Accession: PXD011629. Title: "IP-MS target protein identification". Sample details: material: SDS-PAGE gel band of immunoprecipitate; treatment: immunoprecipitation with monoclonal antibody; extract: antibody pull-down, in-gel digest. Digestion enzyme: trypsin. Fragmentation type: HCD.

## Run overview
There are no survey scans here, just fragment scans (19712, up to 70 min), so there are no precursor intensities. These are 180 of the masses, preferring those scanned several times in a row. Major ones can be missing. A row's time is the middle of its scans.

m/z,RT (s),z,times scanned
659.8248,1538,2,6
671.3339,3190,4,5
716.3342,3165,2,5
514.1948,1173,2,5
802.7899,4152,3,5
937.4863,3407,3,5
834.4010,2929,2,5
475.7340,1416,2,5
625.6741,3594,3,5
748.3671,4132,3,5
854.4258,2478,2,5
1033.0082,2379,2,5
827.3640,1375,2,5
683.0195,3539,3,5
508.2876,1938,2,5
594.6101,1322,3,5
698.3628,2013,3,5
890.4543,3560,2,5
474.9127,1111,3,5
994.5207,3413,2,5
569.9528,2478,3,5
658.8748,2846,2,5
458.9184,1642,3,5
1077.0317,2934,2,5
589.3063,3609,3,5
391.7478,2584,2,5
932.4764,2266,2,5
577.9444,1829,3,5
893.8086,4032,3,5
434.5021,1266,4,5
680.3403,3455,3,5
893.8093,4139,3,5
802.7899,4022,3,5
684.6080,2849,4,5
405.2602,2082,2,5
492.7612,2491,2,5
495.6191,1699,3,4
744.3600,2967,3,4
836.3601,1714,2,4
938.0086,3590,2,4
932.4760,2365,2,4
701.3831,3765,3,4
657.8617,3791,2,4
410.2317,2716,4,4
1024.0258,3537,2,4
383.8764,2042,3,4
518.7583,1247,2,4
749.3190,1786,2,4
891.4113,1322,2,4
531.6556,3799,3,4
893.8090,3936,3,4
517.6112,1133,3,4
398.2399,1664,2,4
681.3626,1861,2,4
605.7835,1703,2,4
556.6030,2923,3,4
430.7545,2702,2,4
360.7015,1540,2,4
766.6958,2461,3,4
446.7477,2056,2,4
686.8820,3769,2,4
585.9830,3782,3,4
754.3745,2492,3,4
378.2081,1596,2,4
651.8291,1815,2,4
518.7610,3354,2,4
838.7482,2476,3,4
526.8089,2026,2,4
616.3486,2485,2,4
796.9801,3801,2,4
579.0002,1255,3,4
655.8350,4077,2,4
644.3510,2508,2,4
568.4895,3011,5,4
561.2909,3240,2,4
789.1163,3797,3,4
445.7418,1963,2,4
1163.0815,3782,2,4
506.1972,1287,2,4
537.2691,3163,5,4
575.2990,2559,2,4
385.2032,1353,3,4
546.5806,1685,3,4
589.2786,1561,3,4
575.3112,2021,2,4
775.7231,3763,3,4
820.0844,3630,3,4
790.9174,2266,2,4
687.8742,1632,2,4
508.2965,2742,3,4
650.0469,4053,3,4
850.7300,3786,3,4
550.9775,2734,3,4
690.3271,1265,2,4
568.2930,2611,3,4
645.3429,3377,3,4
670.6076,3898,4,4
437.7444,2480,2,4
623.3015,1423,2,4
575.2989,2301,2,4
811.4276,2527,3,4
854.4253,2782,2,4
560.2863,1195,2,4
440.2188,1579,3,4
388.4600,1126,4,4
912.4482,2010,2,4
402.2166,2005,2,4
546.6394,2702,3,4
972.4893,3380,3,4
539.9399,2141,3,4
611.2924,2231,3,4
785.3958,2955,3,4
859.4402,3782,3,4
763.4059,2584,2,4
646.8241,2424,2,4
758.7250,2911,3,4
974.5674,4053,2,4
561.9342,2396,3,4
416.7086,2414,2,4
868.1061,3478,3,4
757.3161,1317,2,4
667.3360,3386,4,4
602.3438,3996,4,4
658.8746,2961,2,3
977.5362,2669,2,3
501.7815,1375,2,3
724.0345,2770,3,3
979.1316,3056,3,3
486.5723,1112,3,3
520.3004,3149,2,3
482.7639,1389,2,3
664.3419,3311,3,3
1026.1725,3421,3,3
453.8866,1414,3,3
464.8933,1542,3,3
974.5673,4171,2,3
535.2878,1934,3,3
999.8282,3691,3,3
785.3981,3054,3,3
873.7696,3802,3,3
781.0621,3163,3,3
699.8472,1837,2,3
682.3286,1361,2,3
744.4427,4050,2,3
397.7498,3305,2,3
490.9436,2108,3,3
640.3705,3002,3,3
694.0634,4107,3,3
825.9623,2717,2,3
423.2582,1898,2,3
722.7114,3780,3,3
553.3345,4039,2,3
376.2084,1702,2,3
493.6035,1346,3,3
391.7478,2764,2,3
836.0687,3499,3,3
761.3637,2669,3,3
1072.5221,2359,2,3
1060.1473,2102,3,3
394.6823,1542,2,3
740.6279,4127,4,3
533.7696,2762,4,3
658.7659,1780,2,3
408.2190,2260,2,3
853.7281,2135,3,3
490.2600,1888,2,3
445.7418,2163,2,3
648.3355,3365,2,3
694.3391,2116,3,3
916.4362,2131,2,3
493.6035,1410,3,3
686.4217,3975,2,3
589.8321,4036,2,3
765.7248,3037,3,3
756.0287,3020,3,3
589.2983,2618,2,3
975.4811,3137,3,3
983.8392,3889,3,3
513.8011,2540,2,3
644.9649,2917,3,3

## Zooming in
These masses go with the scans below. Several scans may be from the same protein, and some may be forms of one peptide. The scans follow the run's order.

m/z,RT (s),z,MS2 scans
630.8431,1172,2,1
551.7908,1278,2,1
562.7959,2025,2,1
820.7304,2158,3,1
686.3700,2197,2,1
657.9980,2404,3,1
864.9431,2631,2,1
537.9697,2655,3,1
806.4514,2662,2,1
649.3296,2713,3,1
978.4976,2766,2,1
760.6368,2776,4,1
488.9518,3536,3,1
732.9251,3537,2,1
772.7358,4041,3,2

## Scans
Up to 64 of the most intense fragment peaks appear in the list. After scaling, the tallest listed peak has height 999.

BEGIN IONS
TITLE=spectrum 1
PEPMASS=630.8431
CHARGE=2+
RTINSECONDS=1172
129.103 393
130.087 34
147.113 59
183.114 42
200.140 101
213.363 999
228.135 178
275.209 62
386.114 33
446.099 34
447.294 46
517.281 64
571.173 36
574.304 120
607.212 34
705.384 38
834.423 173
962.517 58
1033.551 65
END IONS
Best candidate: LNAKEEEATKK, probability 99%
Protein: HAUS augmin-like complex subunit 3 (HAUS3, Q68CZ6, Homo sapiens)
Fragment ions: 129.103 is y1-H2O | 130.087 is y1-NH3 | 147.113 is y1 | 200.140 is a2 | 228.135 is b2 | 275.209 is y2 | 447.294 is y4 | 517.281 is y9++ | 574.304 is y10++ | 705.384 is y6 | 834.423 is y7 | 962.517 is y8 | 1033.551 is y9

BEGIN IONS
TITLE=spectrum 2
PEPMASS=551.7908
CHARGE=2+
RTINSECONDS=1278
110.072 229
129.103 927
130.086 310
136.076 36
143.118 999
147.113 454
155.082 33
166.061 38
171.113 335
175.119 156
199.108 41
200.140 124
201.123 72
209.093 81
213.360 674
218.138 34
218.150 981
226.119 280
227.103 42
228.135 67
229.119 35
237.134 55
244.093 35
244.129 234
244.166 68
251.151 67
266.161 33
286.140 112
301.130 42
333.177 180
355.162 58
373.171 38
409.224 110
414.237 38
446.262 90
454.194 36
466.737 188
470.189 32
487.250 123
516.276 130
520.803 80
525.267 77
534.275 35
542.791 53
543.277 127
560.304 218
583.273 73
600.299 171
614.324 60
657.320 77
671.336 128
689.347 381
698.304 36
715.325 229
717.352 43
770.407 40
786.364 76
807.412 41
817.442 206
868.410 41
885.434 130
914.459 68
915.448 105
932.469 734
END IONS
Best candidate: AVDKENLDAK, probability 99%
Protein: HAUS augmin-like complex subunit 3 (HAUS3, Q68CZ6, Homo sapiens)
Fragment ions: 129.103 is y1-H2O | 130.086 is y1-NH3 | 143.118 is a2 | 147.113 is y1 | 171.113 is b2 | 200.140 is y2-H2O | 201.123 is y2-NH3 | 218.150 is y2 | 228.135 is internal NL | 229.119 is internal LD | 244.093 is internal EN | 244.129 is internal DK | 286.140 is b3 | 333.177 is y3 | 355.162 is internal DKE-H2O | 373.171 is internal DKE | 409.224 is y7++ | 414.237 is b4 | 446.262 is y4 | 466.737 is y8++ | 516.276 is y9++ | 525.267 is b5-H2O | 542.791 is parent-H2O++ | 543.277 is b5 | 560.304 is y5 | 657.320 is b6 | 671.336 is y6-H2O | 689.347 is y6 | 770.407 is b7 | 817.442 is y7 | 868.410 is b8-NH3 | 885.434 is b8 | 914.459 is y8-H2O | 915.448 is y8-NH3 | 932.469 is y8

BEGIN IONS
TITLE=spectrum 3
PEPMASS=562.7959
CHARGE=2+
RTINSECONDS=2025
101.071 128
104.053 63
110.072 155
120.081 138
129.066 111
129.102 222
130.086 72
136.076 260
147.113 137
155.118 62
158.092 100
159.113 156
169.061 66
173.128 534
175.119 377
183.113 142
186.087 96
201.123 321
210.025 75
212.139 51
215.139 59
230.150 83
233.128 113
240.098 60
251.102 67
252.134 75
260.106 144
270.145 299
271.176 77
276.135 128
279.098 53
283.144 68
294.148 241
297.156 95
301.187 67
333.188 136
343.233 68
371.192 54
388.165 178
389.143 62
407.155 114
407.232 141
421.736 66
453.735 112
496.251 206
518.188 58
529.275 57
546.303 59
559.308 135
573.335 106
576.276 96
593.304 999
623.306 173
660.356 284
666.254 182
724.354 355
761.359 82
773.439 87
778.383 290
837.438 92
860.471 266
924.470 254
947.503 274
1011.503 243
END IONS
Best candidate: ISSLTSEIM(ox)K, probability 99%
Protein: HAUS augmin-like complex subunit 3 (HAUS3, Q68CZ6, Homo sapiens)
Fragment ions: 104.053 is immonium M | 129.102 is y1-H2O | 130.086 is y1-NH3 | 147.113 is y1 | 173.128 is a2 | 183.113 is b2-H2O | 201.123 is b2 | 230.150 is y2-CH4SO | 270.145 is b3-H2O | 276.135 is y2-H2O | 294.148 is y2 | 343.233 is y3-CH4SO | 407.232 is y3 | 453.735 is y8-H2O++ | 559.308 is y5-CH4SO | 623.306 is y5 | 660.356 is y6-CH4SO | 724.354 is y6 | 773.439 is y7-CH4SO | 837.438 is y7 | 860.471 is y8-CH4SO | 924.470 is y8 | 947.503 is y9-CH4SO | 1011.503 is y9

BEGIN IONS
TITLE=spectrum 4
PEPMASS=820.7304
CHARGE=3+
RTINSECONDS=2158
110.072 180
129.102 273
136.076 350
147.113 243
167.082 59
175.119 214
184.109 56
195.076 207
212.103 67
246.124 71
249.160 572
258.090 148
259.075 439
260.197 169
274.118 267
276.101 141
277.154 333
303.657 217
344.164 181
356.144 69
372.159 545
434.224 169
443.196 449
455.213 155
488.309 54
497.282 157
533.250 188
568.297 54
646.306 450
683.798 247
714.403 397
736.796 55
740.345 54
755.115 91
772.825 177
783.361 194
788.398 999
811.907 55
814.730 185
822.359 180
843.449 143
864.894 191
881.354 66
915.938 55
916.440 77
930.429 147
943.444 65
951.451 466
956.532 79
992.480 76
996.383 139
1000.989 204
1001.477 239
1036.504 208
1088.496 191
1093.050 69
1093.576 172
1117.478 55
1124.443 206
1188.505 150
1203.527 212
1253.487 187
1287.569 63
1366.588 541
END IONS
Best candidate: QM(ox)IAVADENQNHHLEPEEVLK, probability 99%
Protein: 45 kDa calcium-binding protein (SDF4, Q9BRK5, Homo sapiens)
Fragment ions: 110.072 is immonium H | 129.102 is y1-H2O | 147.113 is y1 | 212.103 is b2-CH4SO | 258.090 is b2-H2O | 259.075 is b2-NH3 | 260.197 is y2 | 276.101 is b2 | 356.144 is internal EPE | 372.159 is b3-NH3 | 443.196 is b4-NH3 | 455.213 is internal PEEV | 488.309 is y4 | 568.297 is internal PEEVL | 714.403 is y6 | 814.730 is parent-H2O+++ | 843.449 is y7 | 864.894 is b15-H2O++ | 915.938 is y15++ | 916.440 is y15++ M+1 | 951.451 is y16++ | 956.532 is y8 | 992.480 is y17-NH3++ | 1000.989 is y17++ | 1036.504 is y18++ | 1093.050 is y19++ | 1093.576 is y9

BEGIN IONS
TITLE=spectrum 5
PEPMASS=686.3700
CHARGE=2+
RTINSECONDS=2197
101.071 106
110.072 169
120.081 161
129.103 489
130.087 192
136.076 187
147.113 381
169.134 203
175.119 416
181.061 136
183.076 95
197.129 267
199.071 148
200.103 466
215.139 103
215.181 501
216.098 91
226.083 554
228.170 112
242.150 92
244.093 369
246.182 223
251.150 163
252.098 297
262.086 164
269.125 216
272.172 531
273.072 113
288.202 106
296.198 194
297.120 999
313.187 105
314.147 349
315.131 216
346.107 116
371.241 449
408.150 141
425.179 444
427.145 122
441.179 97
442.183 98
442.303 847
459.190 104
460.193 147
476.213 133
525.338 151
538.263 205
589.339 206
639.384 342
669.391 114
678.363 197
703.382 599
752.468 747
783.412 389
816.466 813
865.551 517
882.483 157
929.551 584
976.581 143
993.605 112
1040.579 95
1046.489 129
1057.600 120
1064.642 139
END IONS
Best candidate: ENAQLLNM(ox)PVVK, probability 99%
Protein: HAUS augmin-like complex subunit 3 (HAUS3, Q68CZ6, Homo sapiens)
Fragment ions: 101.071 is immonium Q | 129.103 is y1-H2O | 130.087 is y1-NH3 | 147.113 is y1 | 169.134 is internal PV-CO | 197.129 is internal PV | 200.103 is internal AQ | 216.098 is a2 | 226.083 is b2-H2O | 228.170 is y2-H2O | 242.150 is internal QL | 244.093 is b2 | 246.182 is y2 | 262.086 is internal NM(ox) | 296.198 is internal PVV | 297.120 is b3-H2O | 313.187 is internal AQL | 314.147 is internal NAQ | 315.131 is b3 | 425.179 is b4-H2O | 442.303 is y4 | 525.338 is y5-CH4SO | 538.263 is b5-H2O | 589.339 is y5 | 639.384 is y6-CH4SO | 703.382 is y6 | 752.468 is y7-CH4SO | 816.466 is y7 | 865.551 is y8-CH4SO | 929.551 is y8 | 993.605 is y9-CH4SO | 1040.579 is y9-NH3 | 1057.600 is y9 | 1064.642 is y10-CH4SO

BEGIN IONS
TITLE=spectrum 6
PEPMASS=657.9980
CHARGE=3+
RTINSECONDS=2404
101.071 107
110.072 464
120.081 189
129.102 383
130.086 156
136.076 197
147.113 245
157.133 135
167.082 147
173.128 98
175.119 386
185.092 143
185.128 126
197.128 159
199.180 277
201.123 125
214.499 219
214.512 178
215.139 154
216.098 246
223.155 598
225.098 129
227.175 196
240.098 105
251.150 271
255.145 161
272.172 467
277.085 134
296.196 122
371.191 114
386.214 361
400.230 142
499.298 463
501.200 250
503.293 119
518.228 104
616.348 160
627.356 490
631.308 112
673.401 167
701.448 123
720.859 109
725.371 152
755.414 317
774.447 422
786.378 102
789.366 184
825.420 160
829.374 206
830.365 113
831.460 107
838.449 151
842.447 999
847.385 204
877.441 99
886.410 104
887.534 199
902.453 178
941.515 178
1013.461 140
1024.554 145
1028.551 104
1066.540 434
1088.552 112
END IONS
Best candidate: QLEM(ox)LTDPSVSQQINPR, probability 99%
Protein: HAUS augmin-like complex subunit 3 (HAUS3, Q68CZ6, Homo sapiens)
Fragment ions: 101.071 is a1 | 175.119 is y1 | 255.145 is y2-NH3 | 272.172 is y2 | 371.191 is b3 | 386.214 is y3 | 499.298 is y4 | 501.200 is b4-NH3 | 518.228 is b4 | 627.356 is y5 | 631.308 is b5 | 755.414 is y6 | 825.420 is y7-NH3 | 829.374 is b7-H2O | 830.365 is b7-NH3 | 842.447 is y7 | 847.385 is b7 | 941.515 is y8 | 1013.461 is b9-H2O | 1028.551 is y9 | 1066.540 is b10-CH4SO

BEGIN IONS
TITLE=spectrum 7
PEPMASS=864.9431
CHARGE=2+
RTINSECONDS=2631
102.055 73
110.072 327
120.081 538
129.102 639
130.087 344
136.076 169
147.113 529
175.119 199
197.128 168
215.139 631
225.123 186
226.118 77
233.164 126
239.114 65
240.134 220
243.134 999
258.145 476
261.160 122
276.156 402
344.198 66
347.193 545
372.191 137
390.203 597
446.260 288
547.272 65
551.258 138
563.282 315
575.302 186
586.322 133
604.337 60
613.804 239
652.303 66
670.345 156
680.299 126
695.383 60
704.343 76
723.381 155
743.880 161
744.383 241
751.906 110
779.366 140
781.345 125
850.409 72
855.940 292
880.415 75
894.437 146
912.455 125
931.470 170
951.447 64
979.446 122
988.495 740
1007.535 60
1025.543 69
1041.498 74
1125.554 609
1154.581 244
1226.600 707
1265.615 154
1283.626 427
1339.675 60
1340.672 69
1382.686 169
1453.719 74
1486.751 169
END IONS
Best candidate: ELFLTHGNLEEVAEK, probability 99%
Protein: HAUS augmin-like complex subunit 3 (HAUS3, Q68CZ6, Homo sapiens)
Fragment ions: 102.055 is a1 | 110.072 is immonium H | 120.081 is immonium F | 129.102 is y1-H2O | 130.087 is y1-NH3 | 147.113 is y1 | 215.139 is a2 | 225.123 is b2-H2O | 233.164 is internal LF-CO | 239.114 is internal TH | 243.134 is b2 | 258.145 is y2-H2O | 261.160 is internal LF | 276.156 is y2 | 347.193 is y3 | 372.191 is b3-H2O | 390.203 is b3 | 446.260 is y4 | 563.282 is y10++ | 575.302 is y5 | 586.322 is b5-H2O | 604.337 is b5 | 613.804 is y11++ | 670.345 is y12++ | 704.343 is y6 | 723.381 is b6-H2O | 743.880 is y13++ | 744.383 is y13++ M+1 | 855.940 is parent-H2O++ | 894.437 is b8-H2O | 912.455 is b8 | 931.470 is y8 | 988.495 is y9 | 1007.535 is b9-H2O | 1025.543 is b9 | 1125.554 is y10 | 1154.581 is b10 | 1226.600 is y11 | 1265.615 is b11-H2O | 1283.626 is b11 | 1339.675 is y12 | 1340.672 is y12 M+1 | 1382.686 is b12 | 1453.719 is b13 | 1486.751 is y13

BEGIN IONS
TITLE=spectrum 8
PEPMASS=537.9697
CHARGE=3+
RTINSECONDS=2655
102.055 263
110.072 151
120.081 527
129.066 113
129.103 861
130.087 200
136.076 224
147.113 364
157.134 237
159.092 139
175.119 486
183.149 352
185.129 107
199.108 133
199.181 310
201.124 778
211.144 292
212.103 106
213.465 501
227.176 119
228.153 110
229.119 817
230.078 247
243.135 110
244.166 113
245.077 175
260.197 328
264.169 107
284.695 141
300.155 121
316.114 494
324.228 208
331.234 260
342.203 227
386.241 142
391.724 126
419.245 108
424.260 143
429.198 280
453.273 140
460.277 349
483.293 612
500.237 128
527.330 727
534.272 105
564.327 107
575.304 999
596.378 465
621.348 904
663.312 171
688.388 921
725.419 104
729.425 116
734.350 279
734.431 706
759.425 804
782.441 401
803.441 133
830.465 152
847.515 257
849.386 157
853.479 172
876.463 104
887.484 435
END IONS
Best candidate: SGKPILEGAALDEALK, probability 99%
Protein: HAUS augmin-like complex subunit 3 (HAUS3, Q68CZ6, Homo sapiens)
Fragment ions: 102.055 is immonium E | 129.103 is y1-H2O | 130.087 is y1-NH3 | 147.113 is y1 | 260.197 is y2 | 300.155 is internal LEG | 316.114 is internal DEA | 324.228 is internal PIL | 331.234 is y3 | 391.724 is b8++ | 429.198 is internal ALDE | 453.273 is internal PILE | 460.277 is y4 | 483.293 is b5 | 575.304 is y5 | 596.378 is b6 | 688.388 is y6 | 725.419 is b7 | 734.431 is y14++ | 759.425 is y7 | 782.441 is b8 | 830.465 is y8 | 853.479 is b9 | 887.484 is y9
Apparently also in the isolation window: DLLLGFNKR (2+, m/z 538.32): 175.119 is y1 | 229.119 is b2 | 342.203 is b3 | 564.327 is y4 | 621.348 is y5 | 847.515 is y7

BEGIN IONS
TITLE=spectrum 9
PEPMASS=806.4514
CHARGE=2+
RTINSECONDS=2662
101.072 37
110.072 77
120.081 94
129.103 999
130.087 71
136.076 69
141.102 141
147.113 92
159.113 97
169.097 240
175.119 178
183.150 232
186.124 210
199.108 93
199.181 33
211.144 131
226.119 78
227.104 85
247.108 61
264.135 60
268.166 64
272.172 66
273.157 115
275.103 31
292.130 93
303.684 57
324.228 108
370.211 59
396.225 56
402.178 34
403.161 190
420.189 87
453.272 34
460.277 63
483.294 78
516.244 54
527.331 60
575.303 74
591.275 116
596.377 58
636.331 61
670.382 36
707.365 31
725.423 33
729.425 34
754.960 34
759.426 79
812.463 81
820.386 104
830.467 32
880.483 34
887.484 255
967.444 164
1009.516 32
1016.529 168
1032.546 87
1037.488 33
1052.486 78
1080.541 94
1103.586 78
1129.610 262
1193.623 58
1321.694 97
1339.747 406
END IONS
Same neutral mass as scan 8, at another charge and at about the same time. Shared peaks include that scan's b6, b7, y1, y4, y5, y7, y8 and y9.
Best candidate: SGKPILEGAALDEALK, probability 99%
Protein: HAUS augmin-like complex subunit 3 (HAUS3, Q68CZ6, Homo sapiens)
Fragment ions: 129.103 is y1-H2O | 130.087 is y1-NH3 | 147.113 is y1 | 273.157 is b3 | 324.228 is internal PIL | 370.211 is b4 | 453.272 is internal PILE | 460.277 is y4 | 483.294 is b5 | 575.303 is y5 | 596.377 is b6 | 670.382 is y13++ | 725.423 is b7 | 759.426 is y7 | 812.463 is y8-H2O | 830.467 is y8 | 887.484 is y9 | 1016.529 is y10 | 1129.610 is y11 | 1339.747 is y13

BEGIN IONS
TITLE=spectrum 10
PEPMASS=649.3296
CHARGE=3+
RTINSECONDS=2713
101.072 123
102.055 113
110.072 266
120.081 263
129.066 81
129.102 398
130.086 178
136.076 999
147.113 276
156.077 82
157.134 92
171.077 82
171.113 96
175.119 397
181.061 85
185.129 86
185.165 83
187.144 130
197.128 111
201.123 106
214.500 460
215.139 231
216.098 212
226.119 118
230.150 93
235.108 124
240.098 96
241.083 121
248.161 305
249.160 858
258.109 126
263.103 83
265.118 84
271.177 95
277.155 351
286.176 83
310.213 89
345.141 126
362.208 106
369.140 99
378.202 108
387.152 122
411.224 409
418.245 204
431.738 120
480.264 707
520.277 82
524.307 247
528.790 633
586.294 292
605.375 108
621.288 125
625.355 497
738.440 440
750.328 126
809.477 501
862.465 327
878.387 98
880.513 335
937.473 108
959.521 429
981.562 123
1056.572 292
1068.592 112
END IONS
Best candidate: YLSQEEQSTAALTLYTK, probability 99%
Protein: HAUS augmin-like complex subunit 3 (HAUS3, Q68CZ6, Homo sapiens)
Fragment ions: 101.072 is immonium Q | 102.055 is immonium E | 129.102 is y1-H2O | 130.086 is y1-NH3 | 136.076 is immonium Y | 147.113 is y1 | 157.134 is internal AL-CO | 185.129 is internal AL | 187.144 is internal LT-CO | 197.128 is internal LT-H2O | 201.123 is internal LS | 215.139 is internal LT | 216.098 is internal SQ | 230.150 is y2-H2O | 240.098 is internal QE-H2O | 248.161 is y2 | 249.160 is a2 | 258.109 is internal QE | 265.118 is internal YT | 277.155 is b2 | 286.176 is internal ALT | 345.141 is internal SQE | 369.140 is internal QEE-H2O | 378.202 is internal TLY | 387.152 is internal QEE | 411.224 is y3 | 524.307 is y4 | 621.288 is b5 | 625.355 is y5 | 738.440 is y6 | 750.328 is b6 | 809.477 is y7 | 878.387 is b7 | 880.513 is y8 | 981.562 is y9 | 1068.592 is y10

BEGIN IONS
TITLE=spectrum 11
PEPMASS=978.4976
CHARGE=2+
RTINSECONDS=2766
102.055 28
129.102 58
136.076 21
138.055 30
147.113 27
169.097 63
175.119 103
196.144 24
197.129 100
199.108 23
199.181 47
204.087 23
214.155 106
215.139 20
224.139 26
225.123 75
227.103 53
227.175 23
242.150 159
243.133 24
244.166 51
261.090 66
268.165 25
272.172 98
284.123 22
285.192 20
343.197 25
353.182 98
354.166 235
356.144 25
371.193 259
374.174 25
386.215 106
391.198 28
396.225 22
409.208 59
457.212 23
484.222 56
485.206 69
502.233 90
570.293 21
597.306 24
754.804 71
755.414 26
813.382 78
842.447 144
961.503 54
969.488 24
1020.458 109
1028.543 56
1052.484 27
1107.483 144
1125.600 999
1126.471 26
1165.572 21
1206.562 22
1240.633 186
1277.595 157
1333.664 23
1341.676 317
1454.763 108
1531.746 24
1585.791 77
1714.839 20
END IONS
Compared with scan 6, the neutral mass is about 15.99 Da lighter. The peaks in common include scan 6's b3, y1, y2, y3, y6, y7 and y9. Moved by the same mass: that scan's b4 to 502.233.
Best candidate: QLEMLTDPSVSQQINPR, probability 99%
Protein: HAUS augmin-like complex subunit 3 (HAUS3, Q68CZ6, Homo sapiens)
Fragment ions: 102.055 is immonium E | 175.119 is y1 | 197.129 is internal LT-H2O | 214.155 is a2 | 215.139 is internal LT | 224.139 is b2-H2O | 225.123 is b2-NH3 | 242.150 is b2 | 243.133 is internal LE | 261.090 is internal EM | 272.172 is y2 | 343.197 is a3 | 353.182 is b3-H2O | 354.166 is b3-NH3 | 371.193 is b3 | 374.174 is internal LEM | 386.215 is y3 | 484.222 is b4-H2O | 485.206 is b4-NH3 | 502.233 is b4 | 597.306 is b5-H2O | 755.414 is y6 | 813.382 is b7-H2O | 842.447 is y7 | 969.488 is parent-H2O++ | 1028.543 is y9 | 1125.600 is y10 | 1240.633 is y11 | 1341.676 is y12 | 1454.763 is y13 | 1585.791 is y14 | 1714.839 is y15

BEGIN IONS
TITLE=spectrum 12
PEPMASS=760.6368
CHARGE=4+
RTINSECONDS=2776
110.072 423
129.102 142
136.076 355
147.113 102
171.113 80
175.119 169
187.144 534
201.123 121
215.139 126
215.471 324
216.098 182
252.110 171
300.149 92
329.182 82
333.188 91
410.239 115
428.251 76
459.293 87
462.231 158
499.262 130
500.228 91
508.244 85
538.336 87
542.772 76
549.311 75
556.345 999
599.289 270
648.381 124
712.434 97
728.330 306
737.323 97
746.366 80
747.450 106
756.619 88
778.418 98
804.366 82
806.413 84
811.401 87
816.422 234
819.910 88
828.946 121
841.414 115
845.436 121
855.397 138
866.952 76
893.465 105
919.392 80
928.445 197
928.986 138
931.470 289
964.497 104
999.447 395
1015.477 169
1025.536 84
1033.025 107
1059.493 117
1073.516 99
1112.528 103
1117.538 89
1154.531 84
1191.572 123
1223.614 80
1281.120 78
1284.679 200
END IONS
Best candidate: VDRQPSGDSGLAAETSAISQDLEGVPPSKK, probability 90%
Protein: B-cell CLL/lymphoma 7 protein family member A (BCL7A, Q4VC05, Homo sapiens)
Fragment ions: 129.102 is y1-H2O | 147.113 is y1 | 329.182 is internal ISQ | 410.239 is internal PPSK | 459.293 is y4 | 499.262 is b4 | 500.228 is b10++ | 538.336 is y5-H2O | 556.345 is y5 | 712.434 is y7 | 778.418 is y15++ | 828.946 is y16++ | 855.397 is b8 | 893.465 is y17++ | 928.986 is y18++ | 964.497 is y19++ | 999.447 is b10 | 1112.528 is b11 | 1284.679 is y12
Apparently also in the isolation window: GAHGIIVVYDVTDQESYANVK (3+, m/z 760.05): 549.311 is b6 | 648.381 is b7 | 747.450 is b8 | 1025.536 is b10 | 1154.531 is y10

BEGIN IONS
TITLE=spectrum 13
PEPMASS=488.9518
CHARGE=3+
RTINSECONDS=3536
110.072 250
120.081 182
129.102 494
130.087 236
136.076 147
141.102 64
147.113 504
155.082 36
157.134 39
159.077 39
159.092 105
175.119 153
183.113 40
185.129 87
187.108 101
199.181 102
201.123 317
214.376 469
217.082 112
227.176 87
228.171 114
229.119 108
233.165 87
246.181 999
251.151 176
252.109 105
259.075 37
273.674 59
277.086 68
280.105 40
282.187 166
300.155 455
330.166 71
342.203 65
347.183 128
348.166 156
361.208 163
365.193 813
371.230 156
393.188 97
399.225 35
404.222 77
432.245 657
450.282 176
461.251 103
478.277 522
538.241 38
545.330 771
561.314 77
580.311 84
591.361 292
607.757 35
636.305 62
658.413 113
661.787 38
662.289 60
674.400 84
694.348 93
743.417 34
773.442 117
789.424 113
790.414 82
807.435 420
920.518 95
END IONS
Best candidate: LNHLLTDILADVK, probability 99%
Protein: HAUS augmin-like complex subunit 3 (HAUS3, Q68CZ6, Homo sapiens)
Fragment ions: 110.072 is immonium H | 129.102 is y1-H2O | 130.087 is y1-NH3 | 147.113 is y1 | 157.134 is internal LA-CO | 185.129 is internal LA | 199.181 is internal LL-CO | 201.123 is internal DI-CO | 217.082 is internal TD | 227.176 is internal LL | 228.171 is y2-H2O | 229.119 is internal DI | 246.181 is y2 | 251.151 is internal HL | 252.109 is internal NH | 300.155 is internal LAD | 330.166 is internal LTD | 342.203 is internal DIL | 347.183 is b3-H2O | 348.166 is b3-NH3 | 361.208 is y3 | 365.193 is b3 | 399.225 is internal LADV | 404.222 is b7++ | 432.245 is y4 | 450.282 is a4 | 461.251 is b4-NH3 | 478.277 is b4 | 545.330 is y5 | 591.361 is b5 | 658.413 is y6 | 674.400 is b6-H2O | 773.442 is y7 | 789.424 is b7-H2O | 790.414 is b7-NH3 | 807.435 is b7 | 920.518 is b8

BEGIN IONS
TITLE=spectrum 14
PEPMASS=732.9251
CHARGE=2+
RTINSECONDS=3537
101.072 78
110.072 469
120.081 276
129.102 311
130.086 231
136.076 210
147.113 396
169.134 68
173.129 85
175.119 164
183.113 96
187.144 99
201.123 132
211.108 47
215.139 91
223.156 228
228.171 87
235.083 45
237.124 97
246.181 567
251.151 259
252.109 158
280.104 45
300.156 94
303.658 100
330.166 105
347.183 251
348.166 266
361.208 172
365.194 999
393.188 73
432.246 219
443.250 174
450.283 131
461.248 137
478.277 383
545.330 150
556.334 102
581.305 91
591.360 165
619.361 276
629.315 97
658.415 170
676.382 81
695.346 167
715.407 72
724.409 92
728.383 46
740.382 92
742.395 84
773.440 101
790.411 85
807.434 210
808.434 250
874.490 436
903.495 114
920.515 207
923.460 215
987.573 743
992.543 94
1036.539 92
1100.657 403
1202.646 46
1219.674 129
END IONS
Same neutral mass as scan 13, at another charge and at about the same time. The peaks in common include scan 13's b8, y1, y2, y3, y4, y5, y6 and y7.
Best candidate: LNHLLTDILADVK, probability 99%
Protein: HAUS augmin-like complex subunit 3 (HAUS3, Q68CZ6, Homo sapiens)
Fragment ions: 110.072 is immonium H | 129.102 is y1-H2O | 130.086 is y1-NH3 | 147.113 is y1 | 187.144 is internal LT-CO | 211.108 is b2-NH3 | 215.139 is internal LT | 223.156 is internal HL-CO | 228.171 is y2-H2O | 246.181 is y2 | 251.151 is internal HL | 252.109 is internal NH | 300.156 is internal LAD | 330.166 is internal LTD | 347.183 is b3-H2O | 348.166 is b3-NH3 | 361.208 is y3 | 365.194 is b3 | 432.246 is y4 | 443.250 is internal LLTD | 450.283 is a4 | 461.248 is b4-NH3 | 478.277 is b4 | 545.330 is y5 | 591.360 is b5 | 619.361 is y11++ | 658.415 is y6 | 676.382 is y12++ | 724.409 is parent-NH3++ | 773.440 is y7 | 790.411 is b7-NH3 | 807.434 is b7 | 874.490 is y8 | 903.495 is b8-NH3 | 920.515 is b8 | 987.573 is y9 | 1100.657 is y10 | 1202.646 is b11-NH3 | 1219.674 is b11

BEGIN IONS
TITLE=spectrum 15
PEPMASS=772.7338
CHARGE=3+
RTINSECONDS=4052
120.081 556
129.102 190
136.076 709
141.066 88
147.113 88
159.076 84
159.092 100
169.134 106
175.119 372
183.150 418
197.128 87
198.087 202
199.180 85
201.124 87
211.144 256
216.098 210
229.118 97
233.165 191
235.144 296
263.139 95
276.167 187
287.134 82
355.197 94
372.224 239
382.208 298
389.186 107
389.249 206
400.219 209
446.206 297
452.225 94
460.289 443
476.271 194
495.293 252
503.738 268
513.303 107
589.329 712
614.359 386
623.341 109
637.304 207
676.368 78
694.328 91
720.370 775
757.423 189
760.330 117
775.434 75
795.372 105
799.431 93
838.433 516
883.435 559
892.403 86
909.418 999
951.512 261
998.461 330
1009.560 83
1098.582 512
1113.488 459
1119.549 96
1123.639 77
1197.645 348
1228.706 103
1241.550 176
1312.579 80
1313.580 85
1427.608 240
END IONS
Best candidate: HSNLGQGTNPLVFLSQFSLEK, probability 99%
Protein: HAUS augmin-like complex subunit 3 (HAUS3, Q68CZ6, Homo sapiens)
Fragment ions: 120.081 is immonium F | 129.102 is y1-H2O | 147.113 is y1 | 389.186 is b8-H2O++ | 446.206 is b9-H2O++ | 452.225 is b4 | 476.271 is y4 | 503.738 is b10++ | 623.341 is y5 | 637.304 is b6 | 694.328 is b7 | 795.372 is b8 | 838.433 is y7 | 909.418 is b9 | 951.512 is y8 | 1098.582 is y9 | 1119.549 is b11 | 1197.645 is y10
Apparently also in the isolation window: GTGALIYVIDAQDDYMEALTR (3+, m/z 772.38): 159.076 is b2 | 175.119 is y1 | 216.098 is b3 | 276.167 is y2 | 287.134 is b4 | 389.249 is y3 | 400.219 is b5 | 460.289 is y4 | 513.303 is b6 | 589.329 is y5 | 676.368 is b7 | 720.370 is y6 | 775.434 is b8 | 883.435 is y7 | 998.461 is y8 | 1113.488 is y9 | 1241.550 is y10 | 1312.579 is y11 | 1427.608 is y12

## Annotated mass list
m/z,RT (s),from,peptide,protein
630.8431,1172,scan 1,LNAKEEEATKK,HAUS3
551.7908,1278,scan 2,AVDKENLDAK,HAUS3
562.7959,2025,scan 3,ISSLTSEIM(ox)K,HAUS3
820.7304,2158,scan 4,QM(ox)IAVADENQNHHLEPEEVLK,SDF4
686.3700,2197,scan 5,ENAQLLNM(ox)PVVK,HAUS3
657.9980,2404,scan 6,QLEM(ox)LTDPSVSQQINPR,HAUS3
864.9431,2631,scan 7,ELFLTHGNLEEVAEK,HAUS3
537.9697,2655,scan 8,SGKPILEGAALDEALK,HAUS3
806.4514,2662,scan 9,SGKPILEGAALDEALK,HAUS3
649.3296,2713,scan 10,YLSQEEQSTAALTLYTK,HAUS3
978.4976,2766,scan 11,QLEMLTDPSVSQQINPR,HAUS3
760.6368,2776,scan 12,VDRQPSGDSGLAAETSAISQDLEGVPPSKK,BCL7A
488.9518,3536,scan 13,LNHLLTDILADVK,HAUS3
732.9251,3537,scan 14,LNHLLTDILADVK,HAUS3
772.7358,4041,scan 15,HSNLGQGTNPLVFLSQFSLEK,HAUS3

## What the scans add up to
- Scans 1, 2, 3, 5, 6, 7, 8, 9, 10, 11, 13, 14 and 15: 10 peptides of HAUS augmin-like complex subunit 3 (HAUS3, Q68CZ6, Homo sapiens). These scans cover residues 67-82, 137-147, 182-219, 304-323, 342-353, 422-438, 463-477 and 542-554 of its 603 residues.